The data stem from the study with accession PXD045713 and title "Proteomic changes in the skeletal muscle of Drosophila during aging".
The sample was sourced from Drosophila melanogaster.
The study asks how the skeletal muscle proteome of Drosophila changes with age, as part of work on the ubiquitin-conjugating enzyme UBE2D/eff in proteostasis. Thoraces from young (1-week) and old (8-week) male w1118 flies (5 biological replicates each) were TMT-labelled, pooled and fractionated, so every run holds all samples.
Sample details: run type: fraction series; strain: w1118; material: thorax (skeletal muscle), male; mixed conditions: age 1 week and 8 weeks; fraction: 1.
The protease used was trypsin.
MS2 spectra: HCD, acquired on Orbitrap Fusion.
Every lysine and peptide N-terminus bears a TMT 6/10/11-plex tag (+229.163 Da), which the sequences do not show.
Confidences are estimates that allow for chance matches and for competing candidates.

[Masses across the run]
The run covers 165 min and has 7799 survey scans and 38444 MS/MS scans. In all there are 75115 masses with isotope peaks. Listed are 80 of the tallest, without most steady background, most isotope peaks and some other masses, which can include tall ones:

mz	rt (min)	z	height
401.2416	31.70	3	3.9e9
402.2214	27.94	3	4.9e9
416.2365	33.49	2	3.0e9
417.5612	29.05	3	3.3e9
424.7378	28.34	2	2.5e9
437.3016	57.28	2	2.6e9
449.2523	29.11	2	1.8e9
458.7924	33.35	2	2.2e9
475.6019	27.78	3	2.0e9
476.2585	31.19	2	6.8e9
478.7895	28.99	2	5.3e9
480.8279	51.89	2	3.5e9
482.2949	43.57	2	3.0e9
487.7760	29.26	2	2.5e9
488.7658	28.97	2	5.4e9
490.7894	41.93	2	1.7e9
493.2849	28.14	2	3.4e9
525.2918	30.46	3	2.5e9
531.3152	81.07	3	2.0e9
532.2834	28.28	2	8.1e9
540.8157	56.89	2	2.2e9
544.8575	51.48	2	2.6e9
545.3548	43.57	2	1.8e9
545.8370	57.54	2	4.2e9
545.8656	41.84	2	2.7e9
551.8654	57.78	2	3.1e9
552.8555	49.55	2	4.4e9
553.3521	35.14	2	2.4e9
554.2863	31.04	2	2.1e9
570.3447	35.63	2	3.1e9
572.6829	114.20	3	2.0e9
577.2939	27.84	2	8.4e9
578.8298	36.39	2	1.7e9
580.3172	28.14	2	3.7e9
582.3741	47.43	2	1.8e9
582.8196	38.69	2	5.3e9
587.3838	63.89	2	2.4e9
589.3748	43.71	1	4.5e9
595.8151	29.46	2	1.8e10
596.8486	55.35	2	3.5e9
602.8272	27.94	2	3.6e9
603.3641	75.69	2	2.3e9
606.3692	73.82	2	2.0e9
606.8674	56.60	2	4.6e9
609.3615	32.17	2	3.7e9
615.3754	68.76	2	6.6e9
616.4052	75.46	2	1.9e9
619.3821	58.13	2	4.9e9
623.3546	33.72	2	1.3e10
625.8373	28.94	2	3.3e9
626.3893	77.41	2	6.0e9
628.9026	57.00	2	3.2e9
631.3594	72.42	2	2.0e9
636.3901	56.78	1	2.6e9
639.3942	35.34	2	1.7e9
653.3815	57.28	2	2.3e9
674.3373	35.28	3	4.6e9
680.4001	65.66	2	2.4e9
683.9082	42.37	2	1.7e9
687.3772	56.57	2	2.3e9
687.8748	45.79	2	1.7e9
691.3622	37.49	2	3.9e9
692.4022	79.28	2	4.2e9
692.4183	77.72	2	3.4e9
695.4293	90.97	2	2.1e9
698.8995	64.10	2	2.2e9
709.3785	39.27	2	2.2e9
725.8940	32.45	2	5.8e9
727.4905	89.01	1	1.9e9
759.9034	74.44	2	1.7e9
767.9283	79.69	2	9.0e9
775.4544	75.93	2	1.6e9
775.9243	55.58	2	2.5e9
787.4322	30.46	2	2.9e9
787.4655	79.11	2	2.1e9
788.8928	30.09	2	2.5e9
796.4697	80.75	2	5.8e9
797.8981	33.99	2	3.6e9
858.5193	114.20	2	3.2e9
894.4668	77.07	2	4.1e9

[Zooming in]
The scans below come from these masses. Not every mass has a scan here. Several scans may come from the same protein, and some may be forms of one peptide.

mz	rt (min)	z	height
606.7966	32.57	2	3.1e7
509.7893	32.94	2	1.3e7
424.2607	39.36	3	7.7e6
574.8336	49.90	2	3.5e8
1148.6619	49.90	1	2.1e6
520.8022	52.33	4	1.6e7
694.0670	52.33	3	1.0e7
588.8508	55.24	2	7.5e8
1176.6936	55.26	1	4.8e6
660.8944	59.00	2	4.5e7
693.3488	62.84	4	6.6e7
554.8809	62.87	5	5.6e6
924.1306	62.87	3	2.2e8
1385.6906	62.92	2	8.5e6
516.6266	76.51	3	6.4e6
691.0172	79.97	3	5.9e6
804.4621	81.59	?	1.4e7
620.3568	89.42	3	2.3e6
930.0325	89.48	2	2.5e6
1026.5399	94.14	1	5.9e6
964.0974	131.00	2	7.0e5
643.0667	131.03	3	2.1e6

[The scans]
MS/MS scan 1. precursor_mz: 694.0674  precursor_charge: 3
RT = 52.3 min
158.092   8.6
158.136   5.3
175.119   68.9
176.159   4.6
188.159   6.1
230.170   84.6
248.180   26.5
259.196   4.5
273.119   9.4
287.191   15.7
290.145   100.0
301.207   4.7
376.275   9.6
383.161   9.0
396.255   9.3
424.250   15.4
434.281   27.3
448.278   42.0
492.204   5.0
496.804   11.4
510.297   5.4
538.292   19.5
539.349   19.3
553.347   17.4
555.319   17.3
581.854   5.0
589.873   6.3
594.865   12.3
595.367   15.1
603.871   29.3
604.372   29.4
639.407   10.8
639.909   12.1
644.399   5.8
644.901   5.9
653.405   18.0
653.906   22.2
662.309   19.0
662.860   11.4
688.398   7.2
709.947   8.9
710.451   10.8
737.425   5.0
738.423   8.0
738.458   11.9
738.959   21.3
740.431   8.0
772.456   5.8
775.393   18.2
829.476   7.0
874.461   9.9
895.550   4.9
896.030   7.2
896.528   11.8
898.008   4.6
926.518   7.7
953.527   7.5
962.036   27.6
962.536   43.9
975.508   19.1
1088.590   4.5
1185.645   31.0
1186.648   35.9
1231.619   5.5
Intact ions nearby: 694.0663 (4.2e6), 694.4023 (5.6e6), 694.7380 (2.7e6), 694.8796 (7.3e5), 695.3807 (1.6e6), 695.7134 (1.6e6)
Plausible peptides: {"GHNKPITVLGLSDDR": "99%"}
Source protein: Actin-interacting protein 1 (flr, Q9VU68)
Ions assigned: 175.119 y1, 290.145 y2, 492.204 y4, 662.309 y6, 775.393 y7, 874.461 y8, 975.508 y9, 1088.590 y10, 1185.645 y11, 287.191 b1, 424.250 b2, 538.292 b3, 895.550 b4, 448.278 b4++, 496.804 b5++, 553.347 b6++, 603.871 b7++, 653.405 b8++, 709.947 b9++, 738.458 b10++, 896.030 b13++, 158.092 y1-NH3, 273.119 y2-NH3, 594.865 b7-H2O++, 644.399 b8-H2O++, 259.196 a1, 396.255 a2, 510.297 a3, 688.398 precursor-NH3+++, 230.170 whole tag, 595.367 b7-H2O++ M+1, 604.372 b7++ M+1, 644.901 b8-H2O++ M+1, 653.906 b8++ M+1, 710.451 b9++ M+1, 738.959 b10++ M+1, 896.528 b13++ M+1, 1186.648 y11 M+1

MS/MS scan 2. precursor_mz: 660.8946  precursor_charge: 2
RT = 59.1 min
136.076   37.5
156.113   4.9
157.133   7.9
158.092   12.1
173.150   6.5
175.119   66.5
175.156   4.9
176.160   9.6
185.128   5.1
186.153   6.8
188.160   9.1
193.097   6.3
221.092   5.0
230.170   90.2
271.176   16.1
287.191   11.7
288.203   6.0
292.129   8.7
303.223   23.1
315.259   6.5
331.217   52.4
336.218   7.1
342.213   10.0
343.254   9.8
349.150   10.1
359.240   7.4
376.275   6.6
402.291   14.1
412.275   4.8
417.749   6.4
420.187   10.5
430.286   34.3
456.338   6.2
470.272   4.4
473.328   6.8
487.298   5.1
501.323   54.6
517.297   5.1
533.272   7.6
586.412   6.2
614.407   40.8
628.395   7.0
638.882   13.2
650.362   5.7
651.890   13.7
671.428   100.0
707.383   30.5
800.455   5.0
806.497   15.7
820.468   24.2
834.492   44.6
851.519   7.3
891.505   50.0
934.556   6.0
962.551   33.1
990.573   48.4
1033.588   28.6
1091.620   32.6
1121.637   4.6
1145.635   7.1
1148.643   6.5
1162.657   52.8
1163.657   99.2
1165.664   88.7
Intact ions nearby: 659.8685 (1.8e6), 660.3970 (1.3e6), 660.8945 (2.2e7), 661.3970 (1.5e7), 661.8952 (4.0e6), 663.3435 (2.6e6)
Plausible peptides: {"TVALGYQAIR": "99%"}
Source protein: FI23938p1 (CG9149-RA, T1W0I3)
Ions assigned: 175.119 y1, 288.203 y2, 359.240 y3, 487.298 y4, 650.362 y5, 707.383 y6, 820.468 y7, 891.505 y8, 990.573 y9, 331.217 b1, 430.286 b2, 501.323 b3, 614.407 b4, 671.428 b5, 834.492 b6, 962.551 b7, 1033.588 b8, 158.092 y1-NH3, 271.176 y2-NH3, 342.213 y3-NH3, 470.272 y4-NH3, 412.275 b2-H2O, 303.223 a1, 402.291 a2, 473.328 a3, 586.412 a4, 806.497 a6, 934.556 a7, 651.890 precursor-H2O++, 157.133 internal AL-CO, 185.128 internal AL, 193.097 internal GY-CO, 221.092 internal GY, 292.129 internal YQ, 349.150 internal GYQ, 420.187 internal GYQA, 136.076 immonium Y, 230.170 whole tag

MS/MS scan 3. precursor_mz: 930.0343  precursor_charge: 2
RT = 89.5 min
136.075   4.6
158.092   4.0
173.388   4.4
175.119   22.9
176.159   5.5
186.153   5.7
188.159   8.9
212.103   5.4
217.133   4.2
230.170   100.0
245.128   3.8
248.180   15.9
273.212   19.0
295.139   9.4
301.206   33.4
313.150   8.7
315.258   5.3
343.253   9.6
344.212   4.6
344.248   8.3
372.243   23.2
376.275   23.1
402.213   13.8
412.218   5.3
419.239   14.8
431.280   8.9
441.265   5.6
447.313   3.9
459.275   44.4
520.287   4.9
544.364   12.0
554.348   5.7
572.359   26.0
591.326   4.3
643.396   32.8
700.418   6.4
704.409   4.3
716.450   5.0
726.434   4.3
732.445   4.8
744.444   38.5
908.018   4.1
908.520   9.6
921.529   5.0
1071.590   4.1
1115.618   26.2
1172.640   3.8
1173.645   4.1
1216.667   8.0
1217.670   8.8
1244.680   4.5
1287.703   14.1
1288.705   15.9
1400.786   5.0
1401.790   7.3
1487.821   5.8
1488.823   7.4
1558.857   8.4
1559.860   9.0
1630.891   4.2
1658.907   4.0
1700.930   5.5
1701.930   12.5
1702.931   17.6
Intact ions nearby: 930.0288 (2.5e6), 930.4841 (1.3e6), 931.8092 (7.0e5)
Plausible peptides: {"AASIATPNTVIATPFR": "99%"}
Source protein: Cell division cycle 5, isoform A (Cdc5, Q9W0R0)
Ions assigned: 175.119 y1, 419.239 y3, 520.287 y4, 591.326 y5, 704.409 y6, 1115.618 y10, 1216.667 y11, 1287.703 y12, 1400.786 y13, 1487.821 y14, 1558.857 y15, 301.206 b1, 372.243 b2, 459.275 b3, 572.359 b4, 643.396 b5, 744.444 b6, 158.092 y1-NH3, 402.213 y3-NH3, 441.265 b3-H2O, 554.348 b4-H2O, 726.434 b6-H2O, 273.212 a1, 344.248 a2, 431.280 a3, 544.364 a4, 716.450 a6, 212.103 internal PN, 217.133 internal PF-CO, 245.128 internal PF, 295.139 internal TPN-H2O, 313.150 internal TPN, 412.218 internal PNTV, 230.170 whole tag, 1217.670 y11 M+1, 1288.705 y12 M+1, 1401.790 y13 M+1, 1488.823 y14 M+1, 1559.860 y15 M+1

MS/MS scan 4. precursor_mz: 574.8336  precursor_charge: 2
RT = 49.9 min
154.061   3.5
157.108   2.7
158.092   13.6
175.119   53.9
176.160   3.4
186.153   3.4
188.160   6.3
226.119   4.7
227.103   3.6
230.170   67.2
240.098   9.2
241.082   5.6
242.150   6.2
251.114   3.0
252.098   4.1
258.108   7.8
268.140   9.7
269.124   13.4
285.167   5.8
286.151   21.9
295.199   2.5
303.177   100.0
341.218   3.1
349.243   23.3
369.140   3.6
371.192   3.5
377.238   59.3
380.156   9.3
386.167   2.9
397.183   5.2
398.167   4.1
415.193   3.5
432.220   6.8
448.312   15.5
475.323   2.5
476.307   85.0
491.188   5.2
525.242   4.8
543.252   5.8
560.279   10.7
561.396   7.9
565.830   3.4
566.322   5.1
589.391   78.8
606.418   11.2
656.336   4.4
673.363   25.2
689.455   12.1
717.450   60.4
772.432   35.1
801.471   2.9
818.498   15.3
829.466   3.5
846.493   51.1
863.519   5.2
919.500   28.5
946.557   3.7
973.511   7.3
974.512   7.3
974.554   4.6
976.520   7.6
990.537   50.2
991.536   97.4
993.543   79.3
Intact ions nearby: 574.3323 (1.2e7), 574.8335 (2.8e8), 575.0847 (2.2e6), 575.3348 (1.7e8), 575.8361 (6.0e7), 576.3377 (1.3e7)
Plausible peptides: {"FVLQEQR": "99%"}
Source protein: Fructose-1,6-bisphosphatase isozyme 2 (Fbp, A0A0U1RVK6)
Ions assigned: 175.119 y1, 303.177 y2, 432.220 y3, 560.279 y4, 673.363 y5, 772.432 y6, 377.238 b1, 476.307 b2, 589.391 b3, 717.450 b4, 846.493 b5, 974.554 b6, 157.108 y1-H2O, 158.092 y1-NH3, 285.167 y2-H2O, 286.151 y2-NH3, 415.193 y3-NH3, 543.252 y4-NH3, 656.336 y5-NH3, 829.466 b5-NH3, 349.243 a1, 448.312 a2, 561.396 a3, 689.455 a4, 818.498 a5, 946.557 a6, 565.830 precursor-H2O++, 566.322 precursor-NH3++, 240.098 internal QE-H2O, 242.150 internal LQ, 258.108 internal QE, 341.218 internal VLQ, 371.192 internal LQE, 386.167 internal QEQ, 230.170 whole tag

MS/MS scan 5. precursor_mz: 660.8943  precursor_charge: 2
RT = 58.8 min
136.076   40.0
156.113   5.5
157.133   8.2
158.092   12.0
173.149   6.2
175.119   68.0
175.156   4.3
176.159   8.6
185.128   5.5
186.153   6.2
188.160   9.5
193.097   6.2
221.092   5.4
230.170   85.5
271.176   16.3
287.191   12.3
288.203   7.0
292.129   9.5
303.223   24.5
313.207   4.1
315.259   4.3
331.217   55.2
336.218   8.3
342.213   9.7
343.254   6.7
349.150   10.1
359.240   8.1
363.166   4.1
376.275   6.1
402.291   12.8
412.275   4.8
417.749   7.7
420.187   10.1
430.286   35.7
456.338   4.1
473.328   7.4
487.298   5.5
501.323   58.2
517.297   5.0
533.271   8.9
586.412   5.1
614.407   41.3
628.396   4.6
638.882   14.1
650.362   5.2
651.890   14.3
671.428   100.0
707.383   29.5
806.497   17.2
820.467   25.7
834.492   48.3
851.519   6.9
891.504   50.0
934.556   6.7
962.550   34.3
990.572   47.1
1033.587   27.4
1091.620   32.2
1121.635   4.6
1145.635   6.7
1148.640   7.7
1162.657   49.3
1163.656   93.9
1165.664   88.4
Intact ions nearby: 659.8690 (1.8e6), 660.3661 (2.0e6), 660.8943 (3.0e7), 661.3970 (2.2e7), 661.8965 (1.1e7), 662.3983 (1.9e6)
The same precursor as scan 2 and at about the same time. Recurring here: that scan's y2, y3, y4, y5, y6, y7, y8 and y9.
Plausible peptides: {"TVALGYQAIR": "99%"}
Source protein: FI23938p1 (CG9149-RA, T1W0I3)
Ions assigned: 175.119 y1, 288.203 y2, 359.240 y3, 487.298 y4, 650.362 y5, 707.383 y6, 820.467 y7, 891.504 y8, 990.572 y9, 331.217 b1, 430.286 b2, 501.323 b3, 614.407 b4, 671.428 b5, 834.492 b6, 962.550 b7, 1033.587 b8, 158.092 y1-NH3, 271.176 y2-NH3, 342.213 y3-NH3, 412.275 b2-H2O, 303.223 a1, 402.291 a2, 473.328 a3, 586.412 a4, 806.497 a6, 934.556 a7, 651.890 precursor-H2O++, 157.133 internal AL-CO, 185.128 internal AL, 193.097 internal GY-CO, 221.092 internal GY, 292.129 internal YQ, 349.150 internal GYQ, 363.166 internal YQA, 420.187 internal GYQA, 136.076 immonium Y, 230.170 whole tag

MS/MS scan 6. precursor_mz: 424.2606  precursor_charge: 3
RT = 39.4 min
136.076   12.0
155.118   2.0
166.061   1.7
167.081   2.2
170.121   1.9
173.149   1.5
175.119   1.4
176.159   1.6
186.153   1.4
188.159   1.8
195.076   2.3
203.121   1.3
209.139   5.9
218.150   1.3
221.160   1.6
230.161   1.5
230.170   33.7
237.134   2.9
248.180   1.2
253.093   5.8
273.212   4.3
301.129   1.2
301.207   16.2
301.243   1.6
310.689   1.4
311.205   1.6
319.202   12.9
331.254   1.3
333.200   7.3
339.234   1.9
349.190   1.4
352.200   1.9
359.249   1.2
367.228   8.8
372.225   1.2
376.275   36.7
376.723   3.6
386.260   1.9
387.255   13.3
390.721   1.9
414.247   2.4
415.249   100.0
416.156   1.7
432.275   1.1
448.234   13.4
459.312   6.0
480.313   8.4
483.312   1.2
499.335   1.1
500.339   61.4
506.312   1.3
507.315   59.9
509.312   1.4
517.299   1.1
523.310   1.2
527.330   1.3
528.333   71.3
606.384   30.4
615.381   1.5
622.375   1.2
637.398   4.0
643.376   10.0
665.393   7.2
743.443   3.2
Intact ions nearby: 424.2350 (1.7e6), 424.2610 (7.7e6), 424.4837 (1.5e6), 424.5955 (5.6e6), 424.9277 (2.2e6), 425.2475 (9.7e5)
Plausible peptides: {"ANIHVMK": "99%"}
Source protein: EG:152A3.3 protein (EG:152A3.3, O46052)
Ions assigned: 376.275 y1, 507.315 y2, 606.384 y3, 743.443 y4, 372.225 y4++, 301.207 b1, 415.249 b2, 528.333 b3, 665.393 b4, 333.200 b4++, 359.249 y1-NH3, 273.212 a1, 387.255 a2, 500.339 a3, 637.398 a4, 209.139 internal HV-CO, 237.134 internal HV, 230.170 whole tag

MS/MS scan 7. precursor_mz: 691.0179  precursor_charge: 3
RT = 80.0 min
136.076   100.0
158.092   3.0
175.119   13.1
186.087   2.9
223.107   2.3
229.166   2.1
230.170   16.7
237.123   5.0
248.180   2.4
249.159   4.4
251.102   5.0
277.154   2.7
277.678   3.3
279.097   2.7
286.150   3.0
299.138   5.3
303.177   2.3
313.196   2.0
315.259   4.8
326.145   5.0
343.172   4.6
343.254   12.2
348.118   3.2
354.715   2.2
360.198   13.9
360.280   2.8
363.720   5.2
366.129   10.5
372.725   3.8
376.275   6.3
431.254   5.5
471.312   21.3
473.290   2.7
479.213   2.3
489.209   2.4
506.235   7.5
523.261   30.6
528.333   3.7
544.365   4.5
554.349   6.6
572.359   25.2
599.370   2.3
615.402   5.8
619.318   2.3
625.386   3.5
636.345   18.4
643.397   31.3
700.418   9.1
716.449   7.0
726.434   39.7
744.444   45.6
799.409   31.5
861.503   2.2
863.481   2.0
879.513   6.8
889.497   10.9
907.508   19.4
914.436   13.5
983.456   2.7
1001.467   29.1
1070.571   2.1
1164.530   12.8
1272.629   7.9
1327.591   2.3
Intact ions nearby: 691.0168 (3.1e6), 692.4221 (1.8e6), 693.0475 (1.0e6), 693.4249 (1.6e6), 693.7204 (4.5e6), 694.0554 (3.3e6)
Plausible peptides: {"LQTATYYSDYLYGQR": "99%"}
Source protein: SD08189p (Dmel\CG5646, Q9VB24)
Ions assigned: 175.119 y1, 303.177 y2, 360.198 y3, 523.261 y4, 636.345 y5, 799.409 y6, 914.436 y7, 1001.467 y8, 1164.530 y9, 1327.591 y10, 343.254 b1, 471.312 b2, 572.359 b3, 643.397 b4, 744.444 b5, 907.508 b6, 1070.571 b7, 1272.629 b9, 158.092 y1-NH3, 286.150 y2-NH3, 343.172 y3-NH3, 506.235 y4-NH3, 619.318 y5-NH3, 983.456 y8-H2O, 554.349 b3-H2O, 625.386 b4-H2O, 726.434 b5-H2O, 889.497 b6-H2O, 315.259 a1, 544.365 a3, 615.402 a4, 716.449 a5, 879.513 a6, 186.087 internal GQ, 223.107 internal YS-CO, 249.159 internal YL-CO, 251.102 internal YS, 277.154 internal YL, 279.097 internal DY, 348.118 internal YSD-H2O, 366.129 internal YSD, 479.213 internal SDYL, 136.076 immonium Y, 230.170 whole tag

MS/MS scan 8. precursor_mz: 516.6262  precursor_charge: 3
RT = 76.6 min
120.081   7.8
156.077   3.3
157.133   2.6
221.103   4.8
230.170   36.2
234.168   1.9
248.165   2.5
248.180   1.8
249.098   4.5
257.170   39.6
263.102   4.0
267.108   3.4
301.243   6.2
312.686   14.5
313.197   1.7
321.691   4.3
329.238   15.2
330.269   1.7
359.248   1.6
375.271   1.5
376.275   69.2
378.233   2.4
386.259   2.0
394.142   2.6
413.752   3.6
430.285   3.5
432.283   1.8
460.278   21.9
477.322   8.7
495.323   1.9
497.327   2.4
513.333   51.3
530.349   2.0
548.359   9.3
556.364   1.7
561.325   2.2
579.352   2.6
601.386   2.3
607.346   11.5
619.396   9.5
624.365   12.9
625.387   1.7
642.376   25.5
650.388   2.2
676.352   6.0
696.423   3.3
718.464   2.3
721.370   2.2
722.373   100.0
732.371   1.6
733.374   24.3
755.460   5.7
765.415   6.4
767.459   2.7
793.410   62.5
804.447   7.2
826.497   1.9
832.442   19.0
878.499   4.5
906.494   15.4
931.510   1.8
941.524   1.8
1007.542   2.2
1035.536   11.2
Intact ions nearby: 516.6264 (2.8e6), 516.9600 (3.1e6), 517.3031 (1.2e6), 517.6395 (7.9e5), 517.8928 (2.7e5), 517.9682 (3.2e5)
Plausible peptides: {"VMFDALEHK": "99%"}
Source protein: Ubiquitin carboxyl-terminal hydrolase 47 (Usp47, Q24574)
Ions assigned: 376.275 y1, 513.333 y2, 257.170 y2++, 642.376 y3, 321.691 y3++, 755.460 y4, 378.233 y4++, 826.497 y5, 413.752 y5++, 941.524 y6, 329.238 b1, 460.278 b2, 607.346 b3, 722.373 b4, 793.410 b5, 906.494 b6, 1035.536 b7, 359.248 y1-NH3, 495.323 y2-H2O, 624.365 y3-H2O, 312.686 y3-H2O++, 301.243 a1, 432.283 a2, 579.352 a3, 765.415 a5, 878.499 a6, 1007.542 a7, 249.098 internal EH-H2O, 263.102 internal FD, 267.108 internal EH, 394.142 internal MFD, 120.081 immonium F, 230.170 whole tag
Probable second peptide in the scan: SIMDGVVAATK [z=3] - 430.285 b2, 477.322 y2, 548.359 y3, 561.325 b3, 619.396 y4, 676.352 b4, 718.464 y5, 733.374 b5, 832.442 b6, 931.510 b7

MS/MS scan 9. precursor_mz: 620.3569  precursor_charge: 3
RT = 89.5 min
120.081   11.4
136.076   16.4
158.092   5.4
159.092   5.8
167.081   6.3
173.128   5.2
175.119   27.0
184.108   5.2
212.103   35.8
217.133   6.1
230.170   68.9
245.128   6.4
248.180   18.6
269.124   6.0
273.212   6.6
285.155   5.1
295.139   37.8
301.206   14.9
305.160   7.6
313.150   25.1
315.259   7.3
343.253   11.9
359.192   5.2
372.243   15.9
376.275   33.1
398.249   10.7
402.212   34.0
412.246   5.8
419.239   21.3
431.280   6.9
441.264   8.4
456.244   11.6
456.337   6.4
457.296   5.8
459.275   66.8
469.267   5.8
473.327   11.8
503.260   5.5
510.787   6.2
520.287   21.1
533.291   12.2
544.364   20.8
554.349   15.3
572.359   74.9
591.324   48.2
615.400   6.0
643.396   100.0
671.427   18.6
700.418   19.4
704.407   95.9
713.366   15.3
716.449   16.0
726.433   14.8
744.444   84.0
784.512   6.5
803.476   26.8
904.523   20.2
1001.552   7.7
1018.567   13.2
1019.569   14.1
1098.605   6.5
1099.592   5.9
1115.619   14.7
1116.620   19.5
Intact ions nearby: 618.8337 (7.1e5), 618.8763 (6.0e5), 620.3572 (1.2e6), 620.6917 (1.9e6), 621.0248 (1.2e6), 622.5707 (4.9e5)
The same neutral mass as scan 3, at another charge and at about the same time. The peaks in common include that scan's b5, b6, y1, y3, y4, y5, y6 and y10.
Plausible peptides: {"AASIATPNTVIATPFR": "99%"}
Source protein: Cell division cycle 5, isoform A (Cdc5, Q9W0R0)
Ions assigned: 175.119 y1, 419.239 y3, 520.287 y4, 591.324 y5, 704.407 y6, 803.476 y7, 904.523 y8, 1018.567 y9, 1115.619 y10, 301.206 b1, 372.243 b2, 459.275 b3, 572.359 b4, 643.396 b5, 744.444 b6, 158.092 y1-NH3, 305.160 y2-NH3, 402.212 y3-NH3, 503.260 y4-NH3, 441.264 b3-H2O, 554.349 b4-H2O, 726.433 b6-H2O, 273.212 a1, 431.280 a3, 544.364 a4, 615.400 a5, 716.449 a6, 184.108 internal PN-CO, 212.103 internal PN, 217.133 internal PF-CO, 245.128 internal PF, 295.139 internal TPN-H2O, 313.150 internal TPN, 120.081 immonium F, 230.170 whole tag, 1019.569 y9 M+1, 1116.620 y10 M+1

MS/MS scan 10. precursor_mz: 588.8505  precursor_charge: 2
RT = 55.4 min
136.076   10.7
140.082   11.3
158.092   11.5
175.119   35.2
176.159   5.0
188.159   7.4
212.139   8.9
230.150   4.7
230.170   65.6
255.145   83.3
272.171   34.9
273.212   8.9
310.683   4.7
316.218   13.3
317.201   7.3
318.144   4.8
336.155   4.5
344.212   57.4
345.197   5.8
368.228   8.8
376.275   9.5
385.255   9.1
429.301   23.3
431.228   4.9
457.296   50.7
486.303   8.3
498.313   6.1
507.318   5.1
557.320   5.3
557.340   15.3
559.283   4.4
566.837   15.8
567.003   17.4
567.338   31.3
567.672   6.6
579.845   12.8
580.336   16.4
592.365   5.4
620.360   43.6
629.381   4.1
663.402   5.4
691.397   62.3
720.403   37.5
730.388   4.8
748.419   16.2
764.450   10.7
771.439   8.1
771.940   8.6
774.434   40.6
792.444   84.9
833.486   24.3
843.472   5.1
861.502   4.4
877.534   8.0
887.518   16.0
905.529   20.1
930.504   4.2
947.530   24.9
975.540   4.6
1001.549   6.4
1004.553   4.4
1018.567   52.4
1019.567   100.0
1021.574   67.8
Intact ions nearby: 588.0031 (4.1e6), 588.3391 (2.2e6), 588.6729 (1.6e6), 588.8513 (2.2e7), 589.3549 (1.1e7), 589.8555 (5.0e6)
Plausible peptides: {"NIYATLPR": "99%"}
Source protein: Actin-interacting protein 1 (flr, Q9VU68)
Ions assigned: 175.119 y1, 272.171 y2, 385.255 y3, 486.303 y4, 557.340 y5, 720.403 y6, 833.486 y7, 344.212 b1, 457.296 b2, 620.360 b3, 691.397 b4, 792.444 b5, 905.529 b6, 158.092 y1-NH3, 255.145 y2-NH3, 368.228 y3-NH3, 774.434 b5-H2O, 887.518 b6-H2O, 316.218 a1, 429.301 a2, 592.365 a3, 663.402 a4, 764.450 a5, 877.534 a6, 579.845 precursor-H2O++, 580.336 precursor-NH3++, 318.144 internal YAT-H2O, 336.155 internal YAT, 136.076 immonium Y, 230.170 whole tag

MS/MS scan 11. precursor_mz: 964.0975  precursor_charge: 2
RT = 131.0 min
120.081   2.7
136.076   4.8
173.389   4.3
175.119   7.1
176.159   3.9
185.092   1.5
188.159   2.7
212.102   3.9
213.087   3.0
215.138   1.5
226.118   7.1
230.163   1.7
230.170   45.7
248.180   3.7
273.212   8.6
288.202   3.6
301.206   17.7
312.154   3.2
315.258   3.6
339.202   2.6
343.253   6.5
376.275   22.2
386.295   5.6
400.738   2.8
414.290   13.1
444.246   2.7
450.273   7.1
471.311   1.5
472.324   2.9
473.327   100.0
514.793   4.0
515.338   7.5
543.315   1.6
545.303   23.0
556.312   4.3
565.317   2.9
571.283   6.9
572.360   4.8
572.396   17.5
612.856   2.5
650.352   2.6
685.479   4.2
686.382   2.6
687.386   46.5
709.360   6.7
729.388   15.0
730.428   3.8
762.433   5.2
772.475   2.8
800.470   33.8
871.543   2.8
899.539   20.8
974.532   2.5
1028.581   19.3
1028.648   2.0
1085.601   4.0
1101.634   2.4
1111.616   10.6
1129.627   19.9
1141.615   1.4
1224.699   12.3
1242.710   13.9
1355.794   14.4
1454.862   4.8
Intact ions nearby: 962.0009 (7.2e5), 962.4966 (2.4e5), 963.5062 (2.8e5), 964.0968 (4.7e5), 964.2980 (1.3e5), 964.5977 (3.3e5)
Plausible peptides: {"ALTGDLVETLIVPK": "99%"}
Source protein: RE64534p (Dmel\CG10208, Q9VCH7)
Ions assigned: 376.275 y1, 473.327 y2, 572.396 y3, 685.479 y4, 1028.648 y7, 301.206 b1, 414.290 b2, 515.338 b3, 572.360 b4, 687.386 b5, 800.470 b6, 899.539 b7, 1028.581 b8, 1129.627 b9, 1242.710 b10, 1355.794 b11, 1454.862 b12, 1111.616 b9-H2O, 1224.699 b10-H2O, 273.212 a1, 386.295 a2, 772.475 a6, 871.543 a7, 1101.634 a9, 215.138 internal LT, 230.170 whole tag

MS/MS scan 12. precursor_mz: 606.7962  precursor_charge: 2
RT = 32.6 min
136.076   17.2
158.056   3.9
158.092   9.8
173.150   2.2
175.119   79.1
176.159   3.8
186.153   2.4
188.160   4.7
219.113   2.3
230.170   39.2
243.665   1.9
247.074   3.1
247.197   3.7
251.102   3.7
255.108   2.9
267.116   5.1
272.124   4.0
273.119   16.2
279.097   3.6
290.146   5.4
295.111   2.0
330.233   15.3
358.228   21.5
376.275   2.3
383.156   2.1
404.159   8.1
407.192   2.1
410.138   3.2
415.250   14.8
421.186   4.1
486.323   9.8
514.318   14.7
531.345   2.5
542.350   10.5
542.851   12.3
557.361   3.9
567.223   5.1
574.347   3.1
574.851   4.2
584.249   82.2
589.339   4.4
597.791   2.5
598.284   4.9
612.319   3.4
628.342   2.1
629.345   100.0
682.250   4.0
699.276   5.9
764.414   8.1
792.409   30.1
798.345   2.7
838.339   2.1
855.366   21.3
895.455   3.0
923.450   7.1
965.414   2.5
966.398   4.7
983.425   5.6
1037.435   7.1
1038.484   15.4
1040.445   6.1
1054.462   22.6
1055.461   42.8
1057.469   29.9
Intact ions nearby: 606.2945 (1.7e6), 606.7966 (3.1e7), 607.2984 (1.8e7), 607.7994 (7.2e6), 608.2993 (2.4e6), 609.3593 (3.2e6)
Plausible peptides: {"QGVDYMDR": "99%"}
Source protein: SD08189p (Dmel\CG5646, Q9VB24)
Ions assigned: 175.119 y1, 290.146 y2, 421.186 y3, 584.249 y4, 699.276 y5, 798.345 y6, 855.366 y7, 358.228 b1, 415.250 b2, 514.318 b3, 629.345 b4, 792.409 b5, 923.450 b6, 1038.484 b7, 158.092 y1-NH3, 273.119 y2-NH3, 404.159 y3-NH3, 567.223 y4-NH3, 682.250 y5-NH3, 838.339 y7-NH3, 612.319 b4-NH3, 330.233 a1, 486.323 a3, 764.414 a5, 895.455 a6, 597.791 precursor-H2O++, 598.284 precursor-NH3++, 247.074 internal MD, 251.102 internal DY-CO, 267.116 internal YM-CO, 272.124 internal GVD, 279.097 internal DY, 295.111 internal YM, 410.138 internal DYM, 136.076 immonium Y, 230.170 whole tag

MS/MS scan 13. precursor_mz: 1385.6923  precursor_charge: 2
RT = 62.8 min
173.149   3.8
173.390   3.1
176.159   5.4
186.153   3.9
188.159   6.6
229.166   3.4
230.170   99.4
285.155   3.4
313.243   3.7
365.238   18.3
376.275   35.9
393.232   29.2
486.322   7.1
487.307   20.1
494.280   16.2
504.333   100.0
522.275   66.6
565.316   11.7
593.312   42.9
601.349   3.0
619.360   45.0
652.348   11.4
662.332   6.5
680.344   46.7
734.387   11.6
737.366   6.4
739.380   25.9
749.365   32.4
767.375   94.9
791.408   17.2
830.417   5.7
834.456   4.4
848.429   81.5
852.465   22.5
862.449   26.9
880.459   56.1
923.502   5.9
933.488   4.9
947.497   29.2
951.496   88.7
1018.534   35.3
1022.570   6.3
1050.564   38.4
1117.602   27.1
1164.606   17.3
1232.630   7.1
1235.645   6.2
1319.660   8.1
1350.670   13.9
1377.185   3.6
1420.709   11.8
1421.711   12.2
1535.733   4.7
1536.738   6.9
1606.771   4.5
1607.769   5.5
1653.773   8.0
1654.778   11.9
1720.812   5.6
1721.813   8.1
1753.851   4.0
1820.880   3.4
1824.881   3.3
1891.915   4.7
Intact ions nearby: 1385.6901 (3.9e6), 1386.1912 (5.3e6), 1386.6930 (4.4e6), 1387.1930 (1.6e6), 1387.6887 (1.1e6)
Plausible peptides: {"YEASSIAVNADTSDVAVGGDDQK": "99%"}
Source protein: Actin-interacting protein 1 (flr, Q9VU68)
Ions assigned: 376.275 y1, 504.333 y2, 619.360 y3, 734.387 y4, 791.408 y5, 848.429 y6, 947.497 y7, 1018.534 y8, 1117.602 y9, 1232.630 y10, 1319.660 y11, 1420.709 y12, 1535.733 y13, 1606.771 y14, 1720.812 y15, 393.232 b1, 522.275 b2, 593.312 b3, 680.344 b4, 767.375 b5, 880.459 b6, 951.496 b7, 1050.564 b8, 1164.606 b9, 1235.645 b10, 1350.670 b11, 1653.773 b14, 486.322 y2-H2O, 487.307 y2-NH3, 601.349 y3-H2O, 830.417 y6-H2O, 662.332 b4-H2O, 749.365 b5-H2O, 862.449 b6-H2O, 933.488 b7-H2O, 365.238 a1, 494.280 a2, 565.316 a3, 652.348 a4, 739.380 a5, 852.465 a6, 923.502 a7, 1022.570 a8, 1377.185 precursor-NH3++, 285.155 internal AVN, 230.170 whole tag, 1421.711 y12 M+1, 1536.738 y13 M+1, 1607.769 y14 M+1, 1654.778 b14 M+1, 1721.813 y15 M+1

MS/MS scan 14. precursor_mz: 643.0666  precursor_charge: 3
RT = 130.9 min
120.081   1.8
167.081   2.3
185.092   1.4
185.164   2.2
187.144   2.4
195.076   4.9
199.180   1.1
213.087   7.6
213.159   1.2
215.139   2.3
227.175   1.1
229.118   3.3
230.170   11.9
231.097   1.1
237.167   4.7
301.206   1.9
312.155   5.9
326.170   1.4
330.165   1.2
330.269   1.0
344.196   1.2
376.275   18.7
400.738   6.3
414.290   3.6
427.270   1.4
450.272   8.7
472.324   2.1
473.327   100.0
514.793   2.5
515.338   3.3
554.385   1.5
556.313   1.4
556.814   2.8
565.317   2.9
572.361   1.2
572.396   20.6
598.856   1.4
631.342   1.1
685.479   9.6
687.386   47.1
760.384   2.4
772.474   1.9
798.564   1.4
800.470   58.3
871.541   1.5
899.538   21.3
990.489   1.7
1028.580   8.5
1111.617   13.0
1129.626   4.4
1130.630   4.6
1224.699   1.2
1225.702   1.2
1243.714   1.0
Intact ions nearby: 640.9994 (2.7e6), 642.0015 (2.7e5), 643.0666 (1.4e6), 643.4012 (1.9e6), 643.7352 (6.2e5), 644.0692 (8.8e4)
The same neutral mass as scan 11, in a different charge state and at about the same time. The peaks in common include scan 11's b6, b7, b8, b9, y1, y2, y3 and y4.
Plausible peptides: {"ALTGDLVETLIVPK": "99%"}
Source protein: RE64534p (Dmel\CG10208, Q9VCH7)
Ions assigned: 376.275 y1, 473.327 y2, 237.167 y2++, 572.396 y3, 685.479 y4, 798.564 y5, 301.206 b1, 414.290 b2, 515.338 b3, 572.361 b4, 687.386 b5, 800.470 b6, 899.538 b7, 1028.580 b8, 1129.626 b9, 554.385 y3-H2O, 1111.617 b9-H2O, 1224.699 b10-H2O, 772.474 a6, 871.541 a7, 185.164 internal LV-CO, 187.144 internal LT-CO, 199.180 internal LI-CO, 213.087 internal ET-H2O, 213.159 internal LV, 215.139 internal LT, 227.175 internal LI, 229.118 internal DL, 231.097 internal ET, 312.155 internal VET-H2O, 330.165 internal VET, 230.170 whole tag, 1130.630 b9 M+1, 1225.702 b10-H2O M+1

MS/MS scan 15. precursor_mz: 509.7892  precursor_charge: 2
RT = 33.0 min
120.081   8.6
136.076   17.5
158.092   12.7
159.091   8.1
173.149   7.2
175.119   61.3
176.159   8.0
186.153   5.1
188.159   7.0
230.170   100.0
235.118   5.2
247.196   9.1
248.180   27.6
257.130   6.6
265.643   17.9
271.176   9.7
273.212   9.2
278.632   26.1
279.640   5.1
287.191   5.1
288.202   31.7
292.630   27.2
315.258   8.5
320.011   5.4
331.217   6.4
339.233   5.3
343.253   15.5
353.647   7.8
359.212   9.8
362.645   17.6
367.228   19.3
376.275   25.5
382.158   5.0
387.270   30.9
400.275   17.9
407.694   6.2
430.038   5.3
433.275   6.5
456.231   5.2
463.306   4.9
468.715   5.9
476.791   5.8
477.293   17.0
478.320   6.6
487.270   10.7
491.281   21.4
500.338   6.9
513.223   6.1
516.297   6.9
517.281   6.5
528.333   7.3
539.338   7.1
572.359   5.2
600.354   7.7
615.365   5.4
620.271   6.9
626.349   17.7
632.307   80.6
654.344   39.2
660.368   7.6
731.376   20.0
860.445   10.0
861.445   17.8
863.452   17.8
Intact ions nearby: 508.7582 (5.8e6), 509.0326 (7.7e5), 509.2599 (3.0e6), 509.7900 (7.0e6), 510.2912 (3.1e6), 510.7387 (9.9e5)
Plausible peptides: {"EASDVLR": "60%"}
Source protein: Ubiquitin carboxyl-terminal hydrolase 47 (Usp47, Q24574), if the peptide is right
Ions assigned: 175.119 y1, 288.202 y2, 387.270 y3, 660.368 y6, 359.212 b1, 517.281 b3, 632.307 b4, 731.376 b5, 158.092 y1-NH3, 271.176 y2-NH3, 331.217 a1, 230.170 whole tag

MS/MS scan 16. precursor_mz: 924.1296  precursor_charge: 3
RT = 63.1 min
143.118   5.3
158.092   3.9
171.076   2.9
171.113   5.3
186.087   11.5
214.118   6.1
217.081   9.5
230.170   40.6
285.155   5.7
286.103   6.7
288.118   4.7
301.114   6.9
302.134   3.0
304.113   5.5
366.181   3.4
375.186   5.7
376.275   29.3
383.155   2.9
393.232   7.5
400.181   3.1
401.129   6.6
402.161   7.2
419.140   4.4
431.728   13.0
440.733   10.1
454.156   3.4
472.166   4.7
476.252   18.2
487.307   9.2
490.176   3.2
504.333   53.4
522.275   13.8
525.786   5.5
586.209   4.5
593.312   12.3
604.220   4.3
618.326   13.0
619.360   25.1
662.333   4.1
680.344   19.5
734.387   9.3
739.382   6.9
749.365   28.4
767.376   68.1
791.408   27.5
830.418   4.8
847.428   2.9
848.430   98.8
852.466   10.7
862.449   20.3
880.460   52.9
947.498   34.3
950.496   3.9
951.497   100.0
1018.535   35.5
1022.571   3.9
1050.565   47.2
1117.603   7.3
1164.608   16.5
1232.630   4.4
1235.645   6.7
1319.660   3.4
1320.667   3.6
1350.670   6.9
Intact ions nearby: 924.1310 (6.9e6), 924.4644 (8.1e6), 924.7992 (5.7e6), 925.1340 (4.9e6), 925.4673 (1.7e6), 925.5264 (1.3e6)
Same neutral mass as scan 13, in a different charge state and at about the same time. Recurring here: scan 13's y4, y5, y6, y7, y8, y9, y10 and y11.
Plausible peptides: {"YEASSIAVNADTSDVAVGGDDQK": "99%"}
Source protein: Actin-interacting protein 1 (flr, Q9VU68)
Ions assigned: 376.275 y1, 504.333 y2, 619.360 y3, 734.387 y4, 791.408 y5, 848.430 y6, 947.498 y7, 1018.535 y8, 1117.603 y9, 1232.630 y10, 1319.660 y11, 393.232 b1, 522.275 b2, 593.312 b3, 680.344 b4, 767.376 b5, 880.460 b6, 951.497 b7, 1050.565 b8, 1164.608 b9, 1235.645 b10, 1350.670 b11, 487.307 y2-NH3, 830.418 y6-H2O, 662.333 b4-H2O, 749.365 b5-H2O, 862.449 b6-H2O, 739.382 a5, 852.466 a6, 1022.571 a8, 143.118 internal AV-CO, 158.092 internal NA-CO, 171.113 internal AV, 186.087 internal NA, 214.118 internal VN, 217.081 internal DT, 285.155 internal AVN, 286.103 internal DTS-H2O, 288.118 internal EAS, 301.114 internal NAD, 302.134 internal SDV, 304.113 internal DTS, 400.181 internal VNAD, 402.161 internal NADT, 419.140 internal DTSD, 230.170 whole tag, 1320.667 y11 M+1

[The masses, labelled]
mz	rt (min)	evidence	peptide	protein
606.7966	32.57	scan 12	QGVDYMDR	SD08189p (Q9VB24)
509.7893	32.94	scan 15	EASDVLR (uncertain)	Usp47, if the peptide is right
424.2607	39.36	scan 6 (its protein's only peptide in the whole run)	ANIHVMK	EG:152A3.3 (rests on one peptide)
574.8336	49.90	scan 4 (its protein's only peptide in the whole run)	FVLQEQR	Fbp (rests on one peptide)
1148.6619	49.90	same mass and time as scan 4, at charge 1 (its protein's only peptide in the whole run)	FVLQEQR	Fbp (rests on one peptide)
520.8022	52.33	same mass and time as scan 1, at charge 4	GHNKPITVLGLSDDR	flr
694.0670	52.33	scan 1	GHNKPITVLGLSDDR	flr
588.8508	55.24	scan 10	NIYATLPR	flr
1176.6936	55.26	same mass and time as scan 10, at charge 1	NIYATLPR	flr
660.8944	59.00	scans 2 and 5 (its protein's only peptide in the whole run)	TVALGYQAIR	FI23938p1 (T1W0I3) (rests on one peptide)
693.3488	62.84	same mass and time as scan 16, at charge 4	YEASSIAVNADTSDVAVGGDDQK	flr
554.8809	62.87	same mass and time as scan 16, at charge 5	YEASSIAVNADTSDVAVGGDDQK	flr
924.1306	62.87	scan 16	YEASSIAVNADTSDVAVGGDDQK	flr
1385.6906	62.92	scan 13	YEASSIAVNADTSDVAVGGDDQK	flr
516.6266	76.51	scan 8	VMFDALEHK	Usp47
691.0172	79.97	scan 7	LQTATYYSDYLYGQR	SD08189p (Q9VB24)
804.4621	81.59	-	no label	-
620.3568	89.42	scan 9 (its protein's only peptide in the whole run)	AASIATPNTVIATPFR	Cdc5 (rests on one peptide)
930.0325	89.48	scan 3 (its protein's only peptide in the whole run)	AASIATPNTVIATPFR	Cdc5 (rests on one peptide)
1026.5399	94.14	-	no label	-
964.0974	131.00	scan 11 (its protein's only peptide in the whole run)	ALTGDLVETLIVPK	RE64534p (Q9VCH7) (rests on one peptide)
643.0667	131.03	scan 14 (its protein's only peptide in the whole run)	ALTGDLVETLIVPK	RE64534p (Q9VCH7) (rests on one peptide)

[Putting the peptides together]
- Scans 1, 10, 13 and 16: 3 peptides of Actin-interacting protein 1 (flr, Q9VU68). These scans cover residues 13-20, 323-337 and 447-469 of its 608 residues.
- Scans 7 and 12: 2 peptides of SD08189p (Dmel\CG5646, Q9VB24). These scans cover residues 129-143 and 186-193 of its 303 residues.